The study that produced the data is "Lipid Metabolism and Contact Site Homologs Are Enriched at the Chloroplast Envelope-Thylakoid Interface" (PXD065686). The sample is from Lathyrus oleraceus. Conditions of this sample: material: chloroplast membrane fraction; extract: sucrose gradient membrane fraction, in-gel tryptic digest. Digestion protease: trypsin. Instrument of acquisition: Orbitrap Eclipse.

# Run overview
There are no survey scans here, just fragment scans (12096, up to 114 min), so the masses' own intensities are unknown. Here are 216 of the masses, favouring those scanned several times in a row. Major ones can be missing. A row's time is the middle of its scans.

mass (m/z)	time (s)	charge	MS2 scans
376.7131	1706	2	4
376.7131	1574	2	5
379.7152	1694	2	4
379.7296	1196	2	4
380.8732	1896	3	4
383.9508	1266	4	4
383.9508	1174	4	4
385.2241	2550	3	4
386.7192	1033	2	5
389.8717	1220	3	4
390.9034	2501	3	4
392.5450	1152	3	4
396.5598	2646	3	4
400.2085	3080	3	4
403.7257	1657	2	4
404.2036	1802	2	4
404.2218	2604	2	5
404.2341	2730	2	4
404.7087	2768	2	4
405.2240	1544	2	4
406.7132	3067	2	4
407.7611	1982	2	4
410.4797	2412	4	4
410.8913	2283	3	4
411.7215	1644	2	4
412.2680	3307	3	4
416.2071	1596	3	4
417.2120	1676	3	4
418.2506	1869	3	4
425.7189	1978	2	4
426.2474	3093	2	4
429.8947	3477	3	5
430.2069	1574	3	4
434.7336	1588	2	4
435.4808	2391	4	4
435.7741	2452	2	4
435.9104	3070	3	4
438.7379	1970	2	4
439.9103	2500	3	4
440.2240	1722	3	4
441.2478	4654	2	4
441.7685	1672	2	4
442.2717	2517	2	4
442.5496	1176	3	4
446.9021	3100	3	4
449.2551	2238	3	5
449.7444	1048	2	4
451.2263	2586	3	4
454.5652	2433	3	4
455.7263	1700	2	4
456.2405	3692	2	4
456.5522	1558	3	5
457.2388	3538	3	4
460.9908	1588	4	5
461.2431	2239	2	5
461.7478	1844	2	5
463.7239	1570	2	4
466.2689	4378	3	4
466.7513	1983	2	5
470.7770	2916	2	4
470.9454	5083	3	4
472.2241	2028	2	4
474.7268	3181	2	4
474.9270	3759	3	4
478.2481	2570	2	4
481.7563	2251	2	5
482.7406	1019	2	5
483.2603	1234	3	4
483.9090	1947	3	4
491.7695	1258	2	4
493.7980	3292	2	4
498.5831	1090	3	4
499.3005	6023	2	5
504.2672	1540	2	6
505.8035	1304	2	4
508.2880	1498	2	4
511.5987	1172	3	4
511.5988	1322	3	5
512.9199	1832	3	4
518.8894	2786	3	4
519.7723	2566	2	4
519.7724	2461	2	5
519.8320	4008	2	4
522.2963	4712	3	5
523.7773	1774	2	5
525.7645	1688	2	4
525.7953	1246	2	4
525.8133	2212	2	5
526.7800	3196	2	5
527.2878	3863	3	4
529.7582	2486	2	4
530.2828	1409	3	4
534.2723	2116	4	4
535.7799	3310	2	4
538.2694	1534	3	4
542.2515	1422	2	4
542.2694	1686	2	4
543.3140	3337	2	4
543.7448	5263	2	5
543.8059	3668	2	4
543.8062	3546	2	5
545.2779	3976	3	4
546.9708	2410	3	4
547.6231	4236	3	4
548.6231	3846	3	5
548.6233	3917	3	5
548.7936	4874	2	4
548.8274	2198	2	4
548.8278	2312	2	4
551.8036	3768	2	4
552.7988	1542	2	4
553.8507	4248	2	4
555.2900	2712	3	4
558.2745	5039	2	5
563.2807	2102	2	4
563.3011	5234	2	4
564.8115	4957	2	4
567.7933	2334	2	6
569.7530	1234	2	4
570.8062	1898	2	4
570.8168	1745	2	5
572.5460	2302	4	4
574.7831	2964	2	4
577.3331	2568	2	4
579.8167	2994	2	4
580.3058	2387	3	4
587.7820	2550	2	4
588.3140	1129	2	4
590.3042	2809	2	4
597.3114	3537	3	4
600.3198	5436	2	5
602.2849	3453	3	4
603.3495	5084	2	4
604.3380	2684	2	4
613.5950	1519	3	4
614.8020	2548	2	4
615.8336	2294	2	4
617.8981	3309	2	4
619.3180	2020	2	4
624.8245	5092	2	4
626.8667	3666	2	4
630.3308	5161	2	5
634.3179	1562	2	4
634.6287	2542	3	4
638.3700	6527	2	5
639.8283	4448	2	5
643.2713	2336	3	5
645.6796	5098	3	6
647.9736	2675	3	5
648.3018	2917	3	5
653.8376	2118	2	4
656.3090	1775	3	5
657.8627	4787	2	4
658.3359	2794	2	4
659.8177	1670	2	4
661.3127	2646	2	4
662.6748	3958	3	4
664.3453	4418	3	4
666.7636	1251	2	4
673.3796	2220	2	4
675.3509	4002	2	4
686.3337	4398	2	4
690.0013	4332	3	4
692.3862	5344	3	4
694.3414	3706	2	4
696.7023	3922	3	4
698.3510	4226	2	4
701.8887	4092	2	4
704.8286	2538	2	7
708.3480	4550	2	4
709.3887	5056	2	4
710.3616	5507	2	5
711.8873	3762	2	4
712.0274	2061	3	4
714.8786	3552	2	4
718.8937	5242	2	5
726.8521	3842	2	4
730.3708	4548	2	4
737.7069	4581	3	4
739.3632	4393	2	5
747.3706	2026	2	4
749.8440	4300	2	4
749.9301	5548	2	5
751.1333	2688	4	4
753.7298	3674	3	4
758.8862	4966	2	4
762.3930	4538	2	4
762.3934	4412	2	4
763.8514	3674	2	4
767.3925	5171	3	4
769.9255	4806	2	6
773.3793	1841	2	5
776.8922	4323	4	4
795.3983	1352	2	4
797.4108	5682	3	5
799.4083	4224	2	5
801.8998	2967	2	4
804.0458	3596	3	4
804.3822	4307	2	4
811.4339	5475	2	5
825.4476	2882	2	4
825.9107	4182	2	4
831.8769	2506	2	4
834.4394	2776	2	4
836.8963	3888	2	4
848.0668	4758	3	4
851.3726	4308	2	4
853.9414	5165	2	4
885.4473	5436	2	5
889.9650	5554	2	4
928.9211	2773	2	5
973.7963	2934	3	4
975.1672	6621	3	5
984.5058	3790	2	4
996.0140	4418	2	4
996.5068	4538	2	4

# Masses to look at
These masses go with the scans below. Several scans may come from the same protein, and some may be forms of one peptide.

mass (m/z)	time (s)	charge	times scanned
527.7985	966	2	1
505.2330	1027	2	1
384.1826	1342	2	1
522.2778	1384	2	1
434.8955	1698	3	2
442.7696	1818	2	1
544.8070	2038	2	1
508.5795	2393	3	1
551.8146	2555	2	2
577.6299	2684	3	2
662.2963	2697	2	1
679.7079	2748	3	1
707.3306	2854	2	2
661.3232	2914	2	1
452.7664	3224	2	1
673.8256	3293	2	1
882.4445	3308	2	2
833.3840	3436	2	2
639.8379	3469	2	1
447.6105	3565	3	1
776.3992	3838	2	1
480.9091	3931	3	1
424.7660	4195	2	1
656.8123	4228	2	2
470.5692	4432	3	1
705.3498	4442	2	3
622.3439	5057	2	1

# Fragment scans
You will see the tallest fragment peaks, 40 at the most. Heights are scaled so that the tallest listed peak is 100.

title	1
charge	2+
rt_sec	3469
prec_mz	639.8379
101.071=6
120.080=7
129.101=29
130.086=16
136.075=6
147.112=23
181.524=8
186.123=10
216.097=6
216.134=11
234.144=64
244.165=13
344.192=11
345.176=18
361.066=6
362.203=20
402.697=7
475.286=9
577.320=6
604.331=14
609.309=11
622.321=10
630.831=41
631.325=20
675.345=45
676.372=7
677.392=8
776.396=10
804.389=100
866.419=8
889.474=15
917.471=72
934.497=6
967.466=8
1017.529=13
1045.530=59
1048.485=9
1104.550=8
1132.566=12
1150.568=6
Fragment matches: -
Top candidate: no reliable match

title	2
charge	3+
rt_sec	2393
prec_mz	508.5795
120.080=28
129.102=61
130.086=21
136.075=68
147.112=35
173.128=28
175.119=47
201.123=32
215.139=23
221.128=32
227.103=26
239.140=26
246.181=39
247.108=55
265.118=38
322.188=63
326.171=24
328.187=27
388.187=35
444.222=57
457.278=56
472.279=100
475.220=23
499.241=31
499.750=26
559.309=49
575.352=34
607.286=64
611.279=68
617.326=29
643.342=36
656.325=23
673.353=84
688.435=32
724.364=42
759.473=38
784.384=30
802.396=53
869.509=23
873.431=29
Fragment matches: {"y(1)": 147.112, "y(2)": 246.181, "y(4)": 472.279, "y(5)": 559.309, "y(6)": 673.353, "y(7)": 802.396, "y(8)": 873.431, "y(1)-H2O": 129.102, "y(1)-NH3": 130.086, "y(6)-NH3": 656.325, "y(7)-H2O": 784.384, "b(3)-H2O": 388.187, "b(4)-H2O": 475.220, "a(2)": 265.118, "PEV internal": 326.171, "Imm-Y": 136.075}
Top candidate: EYLSSAAENSPEVK 0.99
From: Protein FATTY ACID EXPORT 3, chloroplastic (KIW84_033921, A0A9D4XY60)

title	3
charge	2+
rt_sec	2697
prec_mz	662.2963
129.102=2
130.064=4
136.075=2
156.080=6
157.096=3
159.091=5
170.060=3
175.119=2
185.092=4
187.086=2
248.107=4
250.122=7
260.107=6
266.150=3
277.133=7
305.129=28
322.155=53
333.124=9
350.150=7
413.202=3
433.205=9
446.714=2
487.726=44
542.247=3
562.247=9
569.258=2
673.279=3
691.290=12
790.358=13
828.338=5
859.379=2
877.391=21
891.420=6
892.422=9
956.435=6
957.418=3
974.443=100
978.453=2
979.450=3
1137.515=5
Fragment matches: {"y(4)": 433.205, "y(5)": 562.247, "y(6)": 691.290, "y(7)": 790.358, "y(8)": 877.391, "y(9)": 974.443, "y(9)^2": 487.726, "y(10)": 1137.515, "y(10)^2": 569.258, "b(2)": 350.150, "y(1)-H2O": 129.102, "y(6)-H2O": 673.279, "y(8)-H2O": 859.379, "y(9)-H2O": 956.435, "y(9)-NH3": 957.418, "a(2)": 322.155, "PS-CO internal": 157.096, "PS internal": 185.092, "PSVE internal": 413.202, "PSVEE internal": 542.247, "Imm-Y": 136.075, "Imm-W": 159.091}
Top candidate: WYPSVEEGNDK 0.99
From: TPM domain-containing protein (KIW84_064017, A0A9D4WBK9)

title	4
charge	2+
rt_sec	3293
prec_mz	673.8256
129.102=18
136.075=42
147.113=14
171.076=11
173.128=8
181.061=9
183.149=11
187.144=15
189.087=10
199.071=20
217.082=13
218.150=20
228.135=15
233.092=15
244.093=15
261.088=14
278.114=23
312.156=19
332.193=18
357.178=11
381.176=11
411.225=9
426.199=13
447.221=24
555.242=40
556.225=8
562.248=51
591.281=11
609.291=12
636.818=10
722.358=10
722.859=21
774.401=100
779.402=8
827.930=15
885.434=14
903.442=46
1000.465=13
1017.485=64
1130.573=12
Fragment matches: {"y(1)": 147.113, "y(2)": 218.150, "y(3)": 332.193, "y(4)": 447.221, "y(5)": 562.248, "y(7)": 774.401, "y(8)": 903.442, "y(9)": 1017.485, "y(10)": 1130.573, "b(2)": 217.082, "y(1)-H2O": 129.102, "y(8)-H2O": 885.434, "y(9)-NH3": 1000.465, "b(2)-H2O": 199.071, "b(3)-H2O": 312.156, "b(4)-H2O": 426.199, "b(5)-H2O": 555.242, "b(5)-NH3": 556.225, "a(2)": 189.087, "LN internal": 228.135, "NE internal": 244.093, "LNE internal": 357.178}
Top candidate: ESLNEVLDDNAK 0.99
From: Uncharacterized protein (KIW84_065625, A0A9D4WG32)

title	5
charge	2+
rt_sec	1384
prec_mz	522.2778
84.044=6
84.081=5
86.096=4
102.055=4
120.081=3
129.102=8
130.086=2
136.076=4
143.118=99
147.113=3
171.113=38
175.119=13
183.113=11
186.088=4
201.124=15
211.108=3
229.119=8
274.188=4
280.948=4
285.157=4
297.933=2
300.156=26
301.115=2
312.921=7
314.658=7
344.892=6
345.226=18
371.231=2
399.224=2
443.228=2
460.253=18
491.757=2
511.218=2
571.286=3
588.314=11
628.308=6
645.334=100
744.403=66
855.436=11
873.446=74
Fragment matches: {"y(1)": 175.119, "y(2)": 274.188, "y(3)": 345.226, "y(4)": 460.253, "y(5)": 588.314, "y(6)": 645.334, "y(7)": 744.403, "y(8)": 873.446, "b(2)": 171.113, "b(3)": 300.156, "b(4)": 399.224, "y(4)-NH3": 443.228, "y(5)-NH3": 571.286, "y(6)-NH3": 628.308, "y(6)-NH3^2": 314.658, "y(8)-H2O": 855.436, "a(2)": 143.118, "a(4)": 371.231, "GQ internal": 186.088, "VE-CO internal": 201.124, "VE-H2O internal": 211.108, "VE internal": 229.119, "VGQ internal": 285.157, "GQD internal": 301.115, "Imm-E-H2O": 84.044, "Imm-E": 102.055}
Top candidate: AVEVGQDAVR 0.99
From: polyribonucleotide nucleotidyltransferase (KIW84_032907, A0A9D5B2D4)

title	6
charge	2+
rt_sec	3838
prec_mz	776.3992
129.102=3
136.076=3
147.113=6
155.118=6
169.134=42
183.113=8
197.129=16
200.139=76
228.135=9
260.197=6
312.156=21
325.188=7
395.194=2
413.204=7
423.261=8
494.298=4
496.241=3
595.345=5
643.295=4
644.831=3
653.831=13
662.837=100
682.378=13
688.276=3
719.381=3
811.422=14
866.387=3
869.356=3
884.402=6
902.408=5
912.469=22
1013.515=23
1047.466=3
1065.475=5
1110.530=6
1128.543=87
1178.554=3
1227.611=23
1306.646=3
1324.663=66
Fragment matches: {"y(1)": 147.113, "y(2)": 260.197, "y(3)": 423.261, "y(4)": 494.298, "y(5)": 595.345, "y(6)": 682.378, "y(7)": 811.422, "y(8)": 912.469, "y(9)": 1013.515, "y(10)": 1128.543, "y(11)": 1227.611, "y(12)": 1324.663, "y(12)^2": 662.837, "y(13)^2": 719.381, "b(2)": 228.135, "b(3)": 325.188, "y(1)-H2O": 129.102, "y(10)-H2O": 1110.530, "y(12)-H2O": 1306.646, "y(12)-H2O^2": 653.831, "a(2)": 200.139, "PV-CO internal": 169.134, "PV internal": 197.129, "PVD internal": 312.156, "PVDT internal": 413.204, "PVDTTE internal": 643.295, "Imm-Y": 136.076}
Top candidate: NLPVDTTESTAYLK 0.99
From: SLH domain-containing protein (KIW84_012805, A0A9D5BIE7)

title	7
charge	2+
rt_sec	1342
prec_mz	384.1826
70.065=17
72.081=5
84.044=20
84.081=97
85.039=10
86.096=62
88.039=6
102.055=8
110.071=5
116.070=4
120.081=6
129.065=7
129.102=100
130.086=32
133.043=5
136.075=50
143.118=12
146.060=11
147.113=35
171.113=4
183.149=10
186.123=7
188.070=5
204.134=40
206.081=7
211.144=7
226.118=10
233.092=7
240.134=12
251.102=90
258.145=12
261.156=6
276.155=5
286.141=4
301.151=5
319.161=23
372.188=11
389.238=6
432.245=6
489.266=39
Fragment matches: {"y(1)": 147.113, "y(2)": 204.134, "y(3)": 319.161, "y(4)": 432.245, "y(5)": 489.266, "y(1)-H2O": 129.102, "y(1)-NH3": 130.086, "y(2)-H2O": 186.123, "y(3)-H2O": 301.151, "a(1)": 88.039, "a(2)": 251.102, "GL-CO internal": 143.118, "GL internal": 171.113, "GLD internal": 286.141, "Imm-K-NH3": 84.081, "Imm-L/I": 86.096, "Imm-Y": 136.075}
Top candidate: DYGLDGK 0.99
From: Uncharacterized protein (KIW84_046320, A0A9D4XL04)

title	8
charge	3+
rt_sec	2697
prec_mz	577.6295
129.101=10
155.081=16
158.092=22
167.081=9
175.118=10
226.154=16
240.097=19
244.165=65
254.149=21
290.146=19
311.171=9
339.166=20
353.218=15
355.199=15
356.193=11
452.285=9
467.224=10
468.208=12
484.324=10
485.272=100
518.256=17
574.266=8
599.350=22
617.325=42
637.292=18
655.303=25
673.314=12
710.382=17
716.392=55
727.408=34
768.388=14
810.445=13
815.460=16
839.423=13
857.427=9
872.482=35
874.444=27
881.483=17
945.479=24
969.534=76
Fragment matches: {"y(2)": 244.165, "y(5)": 599.350, "y(6)": 727.408, "y(7)": 874.444, "y(8)": 945.479, "b(3)": 356.193, "b(6)": 673.314, "b(8)": 857.427, "y(1)-H2O": 129.101, "y(2)-H2O": 226.154, "y(3)-NH3": 355.199, "y(6)-NH3": 710.382, "y(7)-CH4SO": 810.445, "y(8)-CH4SO": 881.483, "b(2)-NH3": 240.097, "b(3)-NH3": 339.166, "b(4)-H2O": 467.224, "b(4)-NH3": 468.208, "b(6)-H2O": 655.303, "b(7)-H2O": 768.388, "b(8)-H2O": 839.423}
Top candidate: QQVESTLAM[Oxidation]QNLQPK 0.99
From: Inner membrane protein PPF-1, chloroplastic (PPF-1, Q9FY06)

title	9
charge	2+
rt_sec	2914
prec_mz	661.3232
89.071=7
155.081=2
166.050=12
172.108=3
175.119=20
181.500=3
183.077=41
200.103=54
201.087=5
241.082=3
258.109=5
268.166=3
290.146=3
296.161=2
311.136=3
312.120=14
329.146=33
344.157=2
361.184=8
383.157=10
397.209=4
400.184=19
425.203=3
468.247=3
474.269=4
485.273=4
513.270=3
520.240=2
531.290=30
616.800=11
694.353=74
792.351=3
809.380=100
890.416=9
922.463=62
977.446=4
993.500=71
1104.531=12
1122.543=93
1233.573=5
Fragment matches: {"y(1)": 175.119, "y(2)": 290.146, "y(3)": 361.184, "y(4)": 474.269, "y(5)": 531.290, "y(6)": 694.353, "y(7)": 809.380, "y(8)": 922.463, "y(9)": 993.500, "y(10)": 1122.543, "b(2)": 200.103, "b(3)": 329.146, "b(4)": 400.184, "b(5)": 513.270, "y(3)-NH3": 344.157, "y(7)-NH3": 792.351, "y(10)-H2O": 1104.531, "y(11)-NH3": 1233.573, "y(11)-H2O^2": 616.800, "b(2)-NH3": 183.077, "b(3)-H2O": 311.136, "b(3)-NH3": 312.120, "b(4)-NH3": 383.157, "a(2)": 172.108, "a(5)": 485.273, "EA internal": 201.087, "QE internal": 258.109}
Top candidate: AQEAIDYGLADR 0.99
From: ATP-dependent Clp protease proteolytic subunit (KIW84_065795, A0A9D5AAQ2)

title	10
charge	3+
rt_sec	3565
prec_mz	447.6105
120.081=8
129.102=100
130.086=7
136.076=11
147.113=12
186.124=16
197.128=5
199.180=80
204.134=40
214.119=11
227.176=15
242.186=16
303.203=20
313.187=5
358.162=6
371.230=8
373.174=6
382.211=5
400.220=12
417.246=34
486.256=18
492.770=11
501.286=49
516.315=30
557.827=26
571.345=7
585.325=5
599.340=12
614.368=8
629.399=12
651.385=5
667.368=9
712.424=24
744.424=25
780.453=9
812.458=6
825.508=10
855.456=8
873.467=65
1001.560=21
Fragment matches: {"y(1)": 147.113, "y(2)": 204.134, "y(3)": 303.203, "y(4)": 417.246, "y(5)": 516.315, "y(6)": 629.399, "y(7)": 744.424, "y(8)": 873.467, "y(9)": 1001.560, "y(9)^2": 501.286, "y(10)^2": 557.827, "y(11)^2": 614.368, "b(2)": 227.176, "b(6)": 712.424, "b(7)": 825.508, "y(1)-H2O": 129.102, "y(1)-NH3": 130.086, "y(2)-H2O": 186.124, "y(4)-NH3": 400.220, "y(8)-H2O": 855.456, "y(9)-NH3^2": 492.770, "a(2)": 199.180, "VN internal": 214.119, "LK internal": 242.186, "VNV internal": 313.187, "EDI internal": 358.162, "LKE internal": 371.230, "KED internal": 373.174, "LKED internal": 486.256}
Top candidate: IILKEDIVNVGK 0.99
From: Large ribosomal subunit protein bL9c (RPL9, P11894)

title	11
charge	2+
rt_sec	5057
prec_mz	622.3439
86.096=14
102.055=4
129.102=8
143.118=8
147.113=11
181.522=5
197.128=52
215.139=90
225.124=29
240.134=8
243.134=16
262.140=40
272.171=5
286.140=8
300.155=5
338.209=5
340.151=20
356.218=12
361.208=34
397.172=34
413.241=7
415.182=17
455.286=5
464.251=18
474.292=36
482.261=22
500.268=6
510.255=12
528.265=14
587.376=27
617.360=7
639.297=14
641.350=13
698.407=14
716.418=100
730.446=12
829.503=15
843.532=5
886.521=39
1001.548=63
Fragment matches: -
Top candidate: unidentified

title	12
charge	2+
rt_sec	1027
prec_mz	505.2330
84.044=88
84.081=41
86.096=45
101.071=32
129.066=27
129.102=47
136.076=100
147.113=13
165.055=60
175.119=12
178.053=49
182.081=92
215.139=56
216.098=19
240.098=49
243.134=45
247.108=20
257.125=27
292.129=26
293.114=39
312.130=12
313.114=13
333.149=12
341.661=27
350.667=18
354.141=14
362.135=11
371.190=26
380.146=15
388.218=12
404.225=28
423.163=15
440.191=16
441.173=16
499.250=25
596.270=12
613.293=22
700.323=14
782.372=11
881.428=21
Fragment matches: {"y(1)": 182.081, "b(2)": 243.134, "b(3)": 371.190, "b(4)": 499.250, "b(5)": 613.293, "b(6)": 700.323, "y(2)-H2O": 292.129, "y(2)-NH3": 293.114, "y(3)-NH3": 380.146, "b(5)-NH3": 596.270, "a(2)": 215.139, "Imm-E-H2O": 84.044, "Imm-L/I": 86.096, "Imm-Q": 101.071, "Imm-Y": 136.076}
Top candidate: LEQQNSQY 0.99
From: Uncharacterized protein (KIW84_065278, A0A9D5A9F7)

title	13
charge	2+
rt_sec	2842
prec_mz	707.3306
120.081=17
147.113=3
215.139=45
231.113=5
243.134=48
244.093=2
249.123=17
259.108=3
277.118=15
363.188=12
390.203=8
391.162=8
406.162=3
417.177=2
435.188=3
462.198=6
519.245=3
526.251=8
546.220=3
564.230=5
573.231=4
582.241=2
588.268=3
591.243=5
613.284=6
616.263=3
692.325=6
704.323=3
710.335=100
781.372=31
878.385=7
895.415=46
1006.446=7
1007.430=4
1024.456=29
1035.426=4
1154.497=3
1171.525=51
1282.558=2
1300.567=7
Fragment matches: {"y(1)": 147.113, "y(3)": 363.188, "y(4)": 526.251, "y(5)": 613.284, "y(6)": 710.335, "y(7)": 781.372, "y(8)": 895.415, "y(9)": 1024.456, "y(10)": 1171.525, "y(11)": 1300.567, "b(2)": 243.134, "b(3)": 390.203, "b(4)": 519.245, "b(6)": 704.323, "y(6)-H2O": 692.325, "y(8)-NH3": 878.385, "y(9)-H2O": 1006.446, "y(9)-NH3": 1007.430, "y(10)-NH3": 1154.497, "y(11)-H2O": 1282.558, "b(5)-NH3": 616.263, "a(2)": 215.139, "EN internal": 244.093, "EF-CO internal": 249.123, "EF-H2O internal": 259.108, "EF internal": 277.118, "FEN internal": 391.162, "EFE internal": 406.162, "PSYS internal": 435.188, "FENA internal": 462.198, "PSYSE internal": 564.230, "Imm-F": 120.081}
Top candidate: IEFENAPSYSEK 0.99
From: Tocopherol cyclase (KIW84_050747, A0A9D5ACW0)

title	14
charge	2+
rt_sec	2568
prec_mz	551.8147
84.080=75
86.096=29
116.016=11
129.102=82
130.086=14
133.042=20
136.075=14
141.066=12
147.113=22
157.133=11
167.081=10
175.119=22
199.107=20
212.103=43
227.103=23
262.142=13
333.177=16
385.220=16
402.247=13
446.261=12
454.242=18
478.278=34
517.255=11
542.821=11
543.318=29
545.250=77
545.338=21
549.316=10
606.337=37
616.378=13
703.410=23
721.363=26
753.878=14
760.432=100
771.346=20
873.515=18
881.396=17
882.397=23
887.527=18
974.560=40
Fragment matches: {"y(1)": 175.119, "y(5)": 545.338, "y(6)": 616.378, "y(7)": 703.410, "y(8)": 760.432, "y(9)": 873.515, "b(2)-H2O": 141.066, "b(3)-H2O": 212.103, "Imm-L/I": 86.096}
Top candidate: GTALGSAALVSR 0.99
From: Homogentisate phytyltransferase 2 (KIW84_062457, A0A9D4W552)
Probable co-eluting peptide: RDIC[Carbamidomethyl]PEC[Carbamidomethyl]DGAGFVR/3 at m/z 551.25, with b(3) 385.220, y(4) 478.278, b(4) 545.250, y(5) 549.316, y(6) 606.337, y(7) 721.363, b(6) 771.346, y(8) 881.396

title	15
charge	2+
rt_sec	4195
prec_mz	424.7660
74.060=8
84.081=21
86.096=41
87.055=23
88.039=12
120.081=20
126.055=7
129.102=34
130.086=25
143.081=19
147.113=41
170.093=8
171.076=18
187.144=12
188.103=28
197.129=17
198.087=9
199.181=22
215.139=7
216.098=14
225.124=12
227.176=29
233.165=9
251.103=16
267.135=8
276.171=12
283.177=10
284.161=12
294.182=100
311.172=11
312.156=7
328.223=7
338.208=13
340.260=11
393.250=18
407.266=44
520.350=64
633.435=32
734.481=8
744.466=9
Fragment matches: {"y(1)": 147.113, "y(2)": 294.182, "y(3)": 407.266, "y(4)": 520.350, "y(5)": 633.435, "y(6)": 734.481, "b(2)": 216.098, "y(1)-H2O": 129.102, "y(1)-NH3": 130.086, "y(2)-H2O": 276.171, "b(2)-H2O": 198.087, "b(3)-H2O": 311.172, "b(3)-NH3": 312.156, "a(1)": 87.055, "a(2)": 188.103, "TL-CO internal": 187.144, "TL-H2O internal": 197.129, "LL-CO internal": 199.181, "TL internal": 215.139, "LL internal": 227.176, "TLL internal": 328.223, "LLI internal": 340.260, "Imm-T": 74.060, "Imm-K-NH3": 84.081, "Imm-L/I": 86.096, "Imm-F": 120.081}
Top candidate: NTLLIFK 0.99
From: Inner membrane protein PPF-1, chloroplastic (PPF-1, Q9FY06)

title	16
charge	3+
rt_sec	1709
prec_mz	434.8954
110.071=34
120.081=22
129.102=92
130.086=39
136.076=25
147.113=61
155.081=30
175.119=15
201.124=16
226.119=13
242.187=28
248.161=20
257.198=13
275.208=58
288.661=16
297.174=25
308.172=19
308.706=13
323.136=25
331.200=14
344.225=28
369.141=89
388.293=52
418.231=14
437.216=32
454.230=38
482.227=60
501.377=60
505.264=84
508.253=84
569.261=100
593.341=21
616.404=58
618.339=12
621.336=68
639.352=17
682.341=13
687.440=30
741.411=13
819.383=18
Fragment matches: {"y(1)": 147.113, "y(2)": 248.161, "y(4)": 482.227, "y(5)": 569.261, "y(6)": 682.341, "b(3)": 308.172, "b(4)": 437.216, "b(5)": 508.253, "b(6)": 621.336, "y(1)-H2O": 129.102, "y(1)-NH3": 130.086, "y(3)-CH4SO": 331.200, "y(4)-CH4SO": 418.231, "y(5)-CH4SO": 505.264, "a(6)": 593.341, "Imm-H": 110.071}
Top candidate: GIHEALISSM[Oxidation]TK 0.99
From: Uncharacterized protein (KIW84_071393, A0A9D4VKF0)

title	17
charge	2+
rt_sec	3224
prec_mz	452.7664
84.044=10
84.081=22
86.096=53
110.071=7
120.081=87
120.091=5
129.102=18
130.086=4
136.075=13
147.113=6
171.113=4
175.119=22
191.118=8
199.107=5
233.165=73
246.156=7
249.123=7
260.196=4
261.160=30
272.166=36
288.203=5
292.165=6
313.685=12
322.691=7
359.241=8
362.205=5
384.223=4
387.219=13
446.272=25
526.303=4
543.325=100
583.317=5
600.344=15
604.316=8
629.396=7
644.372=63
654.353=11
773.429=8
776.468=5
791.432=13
Fragment matches: {"y(1)": 175.119, "y(2)": 246.156, "y(3)": 359.241, "y(4)": 446.272, "y(5)": 543.325, "y(5)^2": 272.166, "y(6)": 644.372, "y(6)^2": 322.691, "b(2)": 261.160, "b(3)": 362.205, "y(5)-NH3": 526.303, "y(6)-H2O^2": 313.685, "y(7)-H2O": 773.429, "y(7)-H2O^2": 387.219, "a(2)": 233.165, "TP-CO internal": 171.113, "TP internal": 199.107, "FT internal": 249.123, "Imm-L/I": 86.096, "Imm-F": 120.081}
Top candidate: LFTPSLAR 0.99
From: monodehydroascorbate reductase (NADH) (KIW84_070820, A0A9D4ZSE2)

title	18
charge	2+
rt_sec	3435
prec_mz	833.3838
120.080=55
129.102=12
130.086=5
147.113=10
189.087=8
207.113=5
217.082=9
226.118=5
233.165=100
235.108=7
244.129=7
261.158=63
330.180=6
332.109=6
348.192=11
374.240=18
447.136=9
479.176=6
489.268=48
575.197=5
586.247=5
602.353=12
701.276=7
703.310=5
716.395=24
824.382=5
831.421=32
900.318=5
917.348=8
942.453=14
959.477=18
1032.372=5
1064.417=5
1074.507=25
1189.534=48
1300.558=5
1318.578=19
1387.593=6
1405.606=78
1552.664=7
Fragment matches: {"y(1)": 147.113, "y(3)": 374.240, "y(4)": 489.268, "y(5)": 602.353, "y(6)": 716.395, "y(7)": 831.421, "y(8)": 959.477, "y(9)": 1074.507, "y(10)": 1189.534, "y(11)": 1318.578, "y(12)^2": 703.310, "b(2)": 261.158, "b(3)": 348.192, "b(9)": 1064.417, "b(12)": 1405.606, "y(1)-H2O": 129.102, "y(1)-NH3": 130.086, "y(2)-NH3": 244.129, "y(8)-NH3": 942.453, "y(11)-H2O": 1300.558, "b(3)-H2O": 330.180, "b(12)-H2O": 1387.593, "a(2)": 233.165, "precursor-H2O^2": 824.382, "SE-CO internal": 189.087, "FS-CO internal": 207.113, "SE internal": 217.082, "FS internal": 235.108, "SED internal": 332.109, "SEDD internal": 447.136, "FSED internal": 479.176, "Imm-F": 120.080}
Top candidate: IFSEDDQDNIDLNK 0.99
From: SLH domain-containing protein (KIW84_012805, A0A9D5BIE7)

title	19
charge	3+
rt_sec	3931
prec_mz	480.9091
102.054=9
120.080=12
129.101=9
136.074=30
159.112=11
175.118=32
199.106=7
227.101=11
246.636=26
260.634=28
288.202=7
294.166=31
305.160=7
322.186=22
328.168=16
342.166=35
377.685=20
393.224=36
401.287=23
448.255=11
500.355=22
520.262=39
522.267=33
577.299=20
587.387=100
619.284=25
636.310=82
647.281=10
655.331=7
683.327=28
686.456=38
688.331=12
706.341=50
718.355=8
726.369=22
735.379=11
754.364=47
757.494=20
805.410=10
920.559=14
Fragment matches: {"y(1)": 175.118, "y(2)": 322.186, "y(3)": 393.224, "y(4)": 522.267, "y(5)": 636.310, "y(6)": 735.379, "b(4)": 448.255, "b(5)": 577.299, "b(6)": 706.341, "b(7)": 805.410, "y(2)-NH3": 305.160, "y(5)-NH3": 619.284, "y(6)-NH3": 718.355, "b(6)-H2O": 688.331, "Imm-E": 102.054, "Imm-F": 120.080}
Top candidate: KTFAEEVNEAFR 0.99
From: Glyceraldehyde-3-phosphate dehydrogenase A, chloroplastic (GAPA, P12858)
Probable co-eluting peptide: RHPEYAVSVLLR/3 at m/z 480.61, with y(2) 288.202, b(2) 294.166, y(3) 401.287, y(4) 500.355, b(4) 520.262, y(5) 587.387, b(5) 683.327, y(6) 686.456, b(6) 754.364, y(7) 757.494, y(8) 920.559

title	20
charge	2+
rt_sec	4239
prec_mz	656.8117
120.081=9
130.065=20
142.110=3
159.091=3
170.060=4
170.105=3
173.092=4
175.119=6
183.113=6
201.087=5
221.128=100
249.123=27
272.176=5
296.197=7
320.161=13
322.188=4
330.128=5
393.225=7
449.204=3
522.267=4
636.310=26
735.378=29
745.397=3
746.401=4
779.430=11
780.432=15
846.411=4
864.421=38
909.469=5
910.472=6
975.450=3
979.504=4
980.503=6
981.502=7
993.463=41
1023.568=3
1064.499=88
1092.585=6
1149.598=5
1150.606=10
Against scan 19, this peptide measures about 128.10 Da lighter. Shared peaks include that scan's y(1), y(2), y(3), y(4), y(5) and y(6). Moved by the same mass: scan 19's b(4) to 320.161 (b(3) here), b(5) to 449.204 (b(4) here).
Fragment matches: {"y(1)": 175.119, "y(2)": 322.188, "y(3)": 393.225, "y(4)": 522.267, "y(5)": 636.310, "y(6)": 735.378, "y(7)": 864.421, "y(8)": 993.463, "y(9)": 1064.499, "b(2)": 249.123, "b(3)": 320.161, "b(4)": 449.204, "y(7)-H2O": 846.411, "y(8)-H2O": 975.450, "a(2)": 221.128, "AE-CO internal": 173.092, "AE internal": 201.087, "AEE internal": 330.128, "Imm-F": 120.081}
Top candidate: TFAEEVNEAFR 0.99
From: Glyceraldehyde-3-phosphate dehydrogenase A, chloroplastic (GAPA, P12858)

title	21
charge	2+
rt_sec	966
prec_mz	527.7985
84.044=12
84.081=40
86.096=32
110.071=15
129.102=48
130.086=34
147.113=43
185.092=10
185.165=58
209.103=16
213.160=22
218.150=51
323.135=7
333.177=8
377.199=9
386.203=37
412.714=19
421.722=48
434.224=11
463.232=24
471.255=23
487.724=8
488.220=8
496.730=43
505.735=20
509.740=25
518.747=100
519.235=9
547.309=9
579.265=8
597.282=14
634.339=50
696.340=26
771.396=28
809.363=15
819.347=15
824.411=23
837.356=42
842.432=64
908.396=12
Fragment matches: {"y(1)": 147.113, "y(3)": 333.177, "y(4)": 434.224, "y(5)": 547.309, "y(6)": 634.339, "y(7)": 771.396, "y(7)^2": 386.203, "y(8)": 842.432, "y(8)^2": 421.722, "y(9)^2": 471.255, "b(2)": 213.160, "y(1)-H2O": 129.102, "y(1)-NH3": 130.086, "y(7)-H2O^2": 377.199, "y(8)-H2O^2": 412.714, "a(2)": 185.165, "AH internal": 209.103, "Imm-E-H2O": 84.044, "Imm-K-NH3": 84.081, "Imm-L/I": 86.096, "Imm-H": 110.071}
Top candidate: LVAHSLTGEK 0.99
From: Chromophore lyase CRL, chloroplastic (KIW84_051812, A0A9D4WL17)

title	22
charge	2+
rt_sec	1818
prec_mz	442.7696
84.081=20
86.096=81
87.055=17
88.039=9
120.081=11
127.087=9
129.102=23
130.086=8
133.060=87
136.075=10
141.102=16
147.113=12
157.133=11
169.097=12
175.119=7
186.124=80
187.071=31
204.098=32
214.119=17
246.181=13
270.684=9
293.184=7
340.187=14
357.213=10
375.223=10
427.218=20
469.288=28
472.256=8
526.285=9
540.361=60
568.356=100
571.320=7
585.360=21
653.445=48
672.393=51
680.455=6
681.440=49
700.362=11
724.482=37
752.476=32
Fragment matches: {"y(1)": 133.060, "y(2)": 204.098, "b(4)": 469.288, "b(5)": 568.356, "b(6)": 681.440, "b(7)": 752.476, "y(2)-NH3": 187.071, "a(5)": 540.361, "a(6)": 653.445, "a(7)": 724.482, "VN-CO internal": 186.124, "VN internal": 214.119, "Imm-L/I": 86.096, "Imm-N": 87.055}
Top candidate: VRVNVIAN 0.98
From: Large ribosomal subunit protein bL9c (RPL9, P11894)

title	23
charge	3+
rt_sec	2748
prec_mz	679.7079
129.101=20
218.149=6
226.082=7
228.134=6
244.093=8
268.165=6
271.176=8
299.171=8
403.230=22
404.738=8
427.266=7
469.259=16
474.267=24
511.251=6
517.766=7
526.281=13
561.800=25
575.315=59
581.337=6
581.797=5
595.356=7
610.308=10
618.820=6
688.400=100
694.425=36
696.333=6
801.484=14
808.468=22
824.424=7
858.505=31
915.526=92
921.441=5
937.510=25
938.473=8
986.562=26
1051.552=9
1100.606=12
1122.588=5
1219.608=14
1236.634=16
Fragment matches: {"y(2)": 218.149, "y(4)": 403.230, "y(5)": 474.267, "y(6)": 575.315, "y(7)": 688.400, "y(8)": 801.484, "y(9)": 858.505, "y(10)": 915.526, "y(11)": 986.562, "y(12)": 1100.606, "b(3)": 228.134, "b(4)": 299.171, "b(5)": 427.266, "b(7)": 595.356, "b(8)": 694.425, "b(9)": 808.468, "b(9)^2": 404.738, "b(10)": 937.510, "b(10)^2": 469.259, "b(11)": 1051.552, "b(11)^2": 526.281, "b(12)": 1122.588, "b(12)^2": 561.800, "b(14)": 1236.634, "b(14)^2": 618.820, "y(1)-H2O": 129.101, "b(11)-NH3^2": 517.766, "b(13)-NH3^2": 581.797, "b(14)-NH3": 1219.608, "b(14)-NH3^2": 610.308, "a(4)": 271.176, "NE-H2O internal": 226.082, "NE internal": 244.093, "PAV internal": 268.165, "PAVNE internal": 511.251}
Top candidate: LGGAKPAVNENAGGIITAGQAK 0.99
From: Inner membrane protein PPF-1, chloroplastic (PPF-1, Q9FY06)

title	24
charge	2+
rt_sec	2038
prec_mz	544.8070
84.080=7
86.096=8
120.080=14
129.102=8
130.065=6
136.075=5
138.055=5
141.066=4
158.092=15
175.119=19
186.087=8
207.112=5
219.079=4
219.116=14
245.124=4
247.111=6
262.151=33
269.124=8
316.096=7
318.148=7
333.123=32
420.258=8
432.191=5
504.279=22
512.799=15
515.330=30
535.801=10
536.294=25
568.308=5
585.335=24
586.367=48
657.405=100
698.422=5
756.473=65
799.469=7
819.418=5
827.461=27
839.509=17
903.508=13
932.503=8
Fragment matches: {"y(1)": 175.119, "y(2)": 262.151, "y(4)": 504.279, "y(7)": 819.418, "y(8)": 932.503, "b(5)": 585.335, "b(6)": 698.422, "b(7)": 827.461, "y(1)-NH3": 158.092, "y(2)-NH3": 245.124, "b(5)-NH3": 568.308, "a(7)": 799.469, "precursor-H2O^2": 535.801, "precursor-NH3^2": 536.294, "Imm-L/I": 86.096}
Top candidate: RLLSDLESR 0.99
From: TPM domain-containing protein (KIW84_064017, A0A9D4WBK9)
Probable co-eluting peptide: NAM[Oxidation]VAAGALVR/2 at m/z 544.80, with b(2) 186.087, b(3) 333.123, b(4) 432.191, y(5) 515.330, y(6) 586.367, y(7) 657.405, y(8) 756.473, y(9) 903.508

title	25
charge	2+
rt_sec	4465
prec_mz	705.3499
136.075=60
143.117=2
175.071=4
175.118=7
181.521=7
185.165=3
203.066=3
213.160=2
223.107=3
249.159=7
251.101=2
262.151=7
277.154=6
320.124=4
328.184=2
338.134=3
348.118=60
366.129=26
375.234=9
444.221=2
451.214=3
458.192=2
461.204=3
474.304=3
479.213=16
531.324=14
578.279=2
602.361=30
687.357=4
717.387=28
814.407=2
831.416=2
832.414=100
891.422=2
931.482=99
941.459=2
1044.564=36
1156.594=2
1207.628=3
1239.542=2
Fragment matches: {"y(1)": 175.118, "y(2)": 262.151, "y(3)": 375.234, "y(4)": 474.304, "y(5)": 531.324, "y(6)": 602.361, "y(7)": 717.387, "y(8)": 832.414, "y(9)": 931.482, "y(10)": 1044.564, "y(11)": 1207.628, "b(2)": 203.066, "b(3)": 366.129, "b(4)": 479.213, "b(5)": 578.279, "y(8)-H2O": 814.407, "b(3)-H2O": 348.118, "b(4)-H2O": 461.204, "a(2)": 175.071, "a(3)": 338.134, "LV-CO internal": 185.165, "LV internal": 213.160, "SY-CO internal": 223.107, "YL-CO internal": 249.159, "SY internal": 251.101, "YL internal": 277.154, "LVD internal": 328.184, "Imm-Y": 136.075}
Top candidate: DSYLVDDAGVLSR 0.99
From: TPM domain-containing protein (KIW84_064017, A0A9D4WBK9)

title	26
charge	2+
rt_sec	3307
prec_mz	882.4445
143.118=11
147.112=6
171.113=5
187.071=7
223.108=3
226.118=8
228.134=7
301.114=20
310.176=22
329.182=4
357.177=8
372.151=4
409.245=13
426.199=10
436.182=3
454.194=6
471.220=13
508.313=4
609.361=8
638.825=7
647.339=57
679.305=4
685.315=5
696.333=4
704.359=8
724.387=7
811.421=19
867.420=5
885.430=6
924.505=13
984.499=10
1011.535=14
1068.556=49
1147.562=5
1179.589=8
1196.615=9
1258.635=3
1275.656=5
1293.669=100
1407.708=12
Fragment matches: {"y(1)": 147.112, "y(2)": 310.176, "y(3)": 409.245, "y(4)": 508.313, "y(5)": 609.361, "y(6)": 724.387, "y(7)": 811.421, "y(8)": 924.505, "y(9)": 1011.535, "y(10)": 1068.556, "y(11)": 1196.615, "y(12)": 1293.669, "y(12)^2": 647.339, "y(13)": 1407.708, "y(13)^2": 704.359, "b(2)": 171.113, "b(3)": 228.134, "b(4)": 357.177, "b(5)": 471.220, "b(7)": 696.333, "y(11)-NH3": 1179.589, "y(12)-H2O": 1275.656, "y(12)-NH3^2": 638.825, "b(5)-NH3": 454.194, "b(7)-NH3": 679.305, "a(2)": 143.118, "a(4)": 329.182, "GE internal": 187.071, "PQ internal": 226.118, "GEN internal": 301.114}
Top candidate: AVGENPQGSLSDTVVYK 0.99
From: Uncharacterized protein (KIW84_065278, A0A9D5A9F7)

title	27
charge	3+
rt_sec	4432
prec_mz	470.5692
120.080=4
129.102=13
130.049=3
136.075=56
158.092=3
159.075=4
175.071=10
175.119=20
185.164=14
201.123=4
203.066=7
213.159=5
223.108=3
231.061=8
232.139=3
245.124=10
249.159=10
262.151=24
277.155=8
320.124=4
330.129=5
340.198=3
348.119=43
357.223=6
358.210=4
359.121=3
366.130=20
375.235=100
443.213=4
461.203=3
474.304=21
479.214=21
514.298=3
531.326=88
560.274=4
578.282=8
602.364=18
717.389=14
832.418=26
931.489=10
The same neutral mass as scan 25, in a different charge state. The peaks in common include scan 25's y(2), y(3), y(4), y(5), y(6), y(7), y(8) and y(9).
Fragment matches: {"y(1)": 175.119, "y(2)": 262.151, "y(3)": 375.235, "y(4)": 474.304, "y(5)": 531.326, "y(6)": 602.364, "y(7)": 717.389, "y(8)": 832.418, "y(9)": 931.489, "b(2)": 203.066, "b(3)": 366.130, "b(4)": 479.214, "b(5)": 578.282, "y(1)-NH3": 158.092, "y(2)-NH3": 245.124, "y(3)-H2O": 357.223, "y(3)-NH3": 358.210, "y(5)-NH3": 514.298, "b(3)-H2O": 348.119, "b(4)-H2O": 461.203, "b(5)-H2O": 560.274, "a(2)": 175.071, "LV-CO internal": 185.164, "LS internal": 201.123, "LV internal": 213.159, "DD internal": 231.061, "YL-CO internal": 249.159, "YL internal": 277.155, "VDD internal": 330.129, "DDAG internal": 359.121, "LVDD internal": 443.213, "Imm-Y": 136.075}
Top candidate: DSYLVDDAGVLSR 0.99
From: TPM domain-containing protein (KIW84_064017, A0A9D4WBK9)

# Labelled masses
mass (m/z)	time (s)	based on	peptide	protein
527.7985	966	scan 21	LVAHSLTGEK	Chromophore lyase CRL, chloroplastic (A0A9D4WL17)
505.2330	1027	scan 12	LEQQNSQY	Uncharacterized protein (A0A9D5A9F7)
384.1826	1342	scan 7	DYGLDGK	Uncharacterized protein (A0A9D4XL04)
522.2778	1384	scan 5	AVEVGQDAVR	polyribonucleotide nucleotidyltransferase (A0A9D5B2D4)
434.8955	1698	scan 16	GIHEALISSM[Oxidation]TK	Uncharacterized protein (A0A9D4VKF0)
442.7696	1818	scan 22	VRVNVIAN	RPL9
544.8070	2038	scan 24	RLLSDLESR	TPM domain-containing protein (A0A9D4WBK9)
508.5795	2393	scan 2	EYLSSAAENSPEVK	Protein FATTY ACID EXPORT 3, chloroplastic (A0A9D4XY60)
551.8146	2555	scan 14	GTALGSAALVSR	Homogentisate phytyltransferase 2 (A0A9D4W552)
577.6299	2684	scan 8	QQVESTLAM[Oxidation]QNLQPK	PPF-1
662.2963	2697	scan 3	WYPSVEEGNDK	TPM domain-containing protein (A0A9D4WBK9)
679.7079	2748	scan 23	LGGAKPAVNENAGGIITAGQAK	PPF-1
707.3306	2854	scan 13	IEFENAPSYSEK	Tocopherol cyclase (A0A9D5ACW0)
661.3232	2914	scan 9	AQEAIDYGLADR	ATP-dependent Clp protease proteolytic subunit (A0A9D5AAQ2)
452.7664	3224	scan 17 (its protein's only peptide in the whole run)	LFTPSLAR	monodehydroascorbate reductase (NADH) (A0A9D4ZSE2) (rests on one peptide)
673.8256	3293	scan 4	ESLNEVLDDNAK	Uncharacterized protein (A0A9D4WG32)
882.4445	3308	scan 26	AVGENPQGSLSDTVVYK	Uncharacterized protein (A0A9D5A9F7)
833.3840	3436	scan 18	IFSEDDQDNIDLNK	SLH domain-containing protein (A0A9D5BIE7)
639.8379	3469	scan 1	not assigned	-
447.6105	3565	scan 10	IILKEDIVNVGK	RPL9
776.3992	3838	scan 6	NLPVDTTESTAYLK	SLH domain-containing protein (A0A9D5BIE7)
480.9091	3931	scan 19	KTFAEEVNEAFR	GAPA
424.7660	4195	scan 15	NTLLIFK	PPF-1
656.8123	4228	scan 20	TFAEEVNEAFR	GAPA
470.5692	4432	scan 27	DSYLVDDAGVLSR	TPM domain-containing protein (A0A9D4WBK9)
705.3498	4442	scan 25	DSYLVDDAGVLSR	TPM domain-containing protein (A0A9D4WBK9)
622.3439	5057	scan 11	not assigned	-

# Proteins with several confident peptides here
- Scans 3, 24, 25 and 27: 3 peptides of TPM domain-containing protein (KIW84_064017, A0A9D4WBK9). These scans cover residues 101-113, 121-129 and 159-169 of its 289 residues.
- Scans 6 and 18: 2 peptides of SLH domain-containing protein (KIW84_012805, A0A9D5BIE7). These scans cover residues 276-289 and 357-370 of its 983 residues.
- Scans 8, 15 and 23: 3 peptides of Inner membrane protein PPF-1, chloroplastic (PPF-1, Q9FY06). These scans cover residues 139-153, 289-295 and 333-354 of its 442 residues.
- Scans 10 and 22: 2 peptides of Large ribosomal subunit protein bL9c (RPL9, P11894). These scans cover residues 49-60 and 187-194 of its 194 residues.
- Scans 12 and 26: 2 peptides of Uncharacterized protein (KIW84_065278, A0A9D5A9F7). These scans cover residues 50-66 and 283-290 of its 290 residues.
- Scans 19 and 20: 2 peptides of Glyceraldehyde-3-phosphate dehydrogenase A, chloroplastic (GAPA, P12858). These scans cover residues 321-332 of its 405 residues.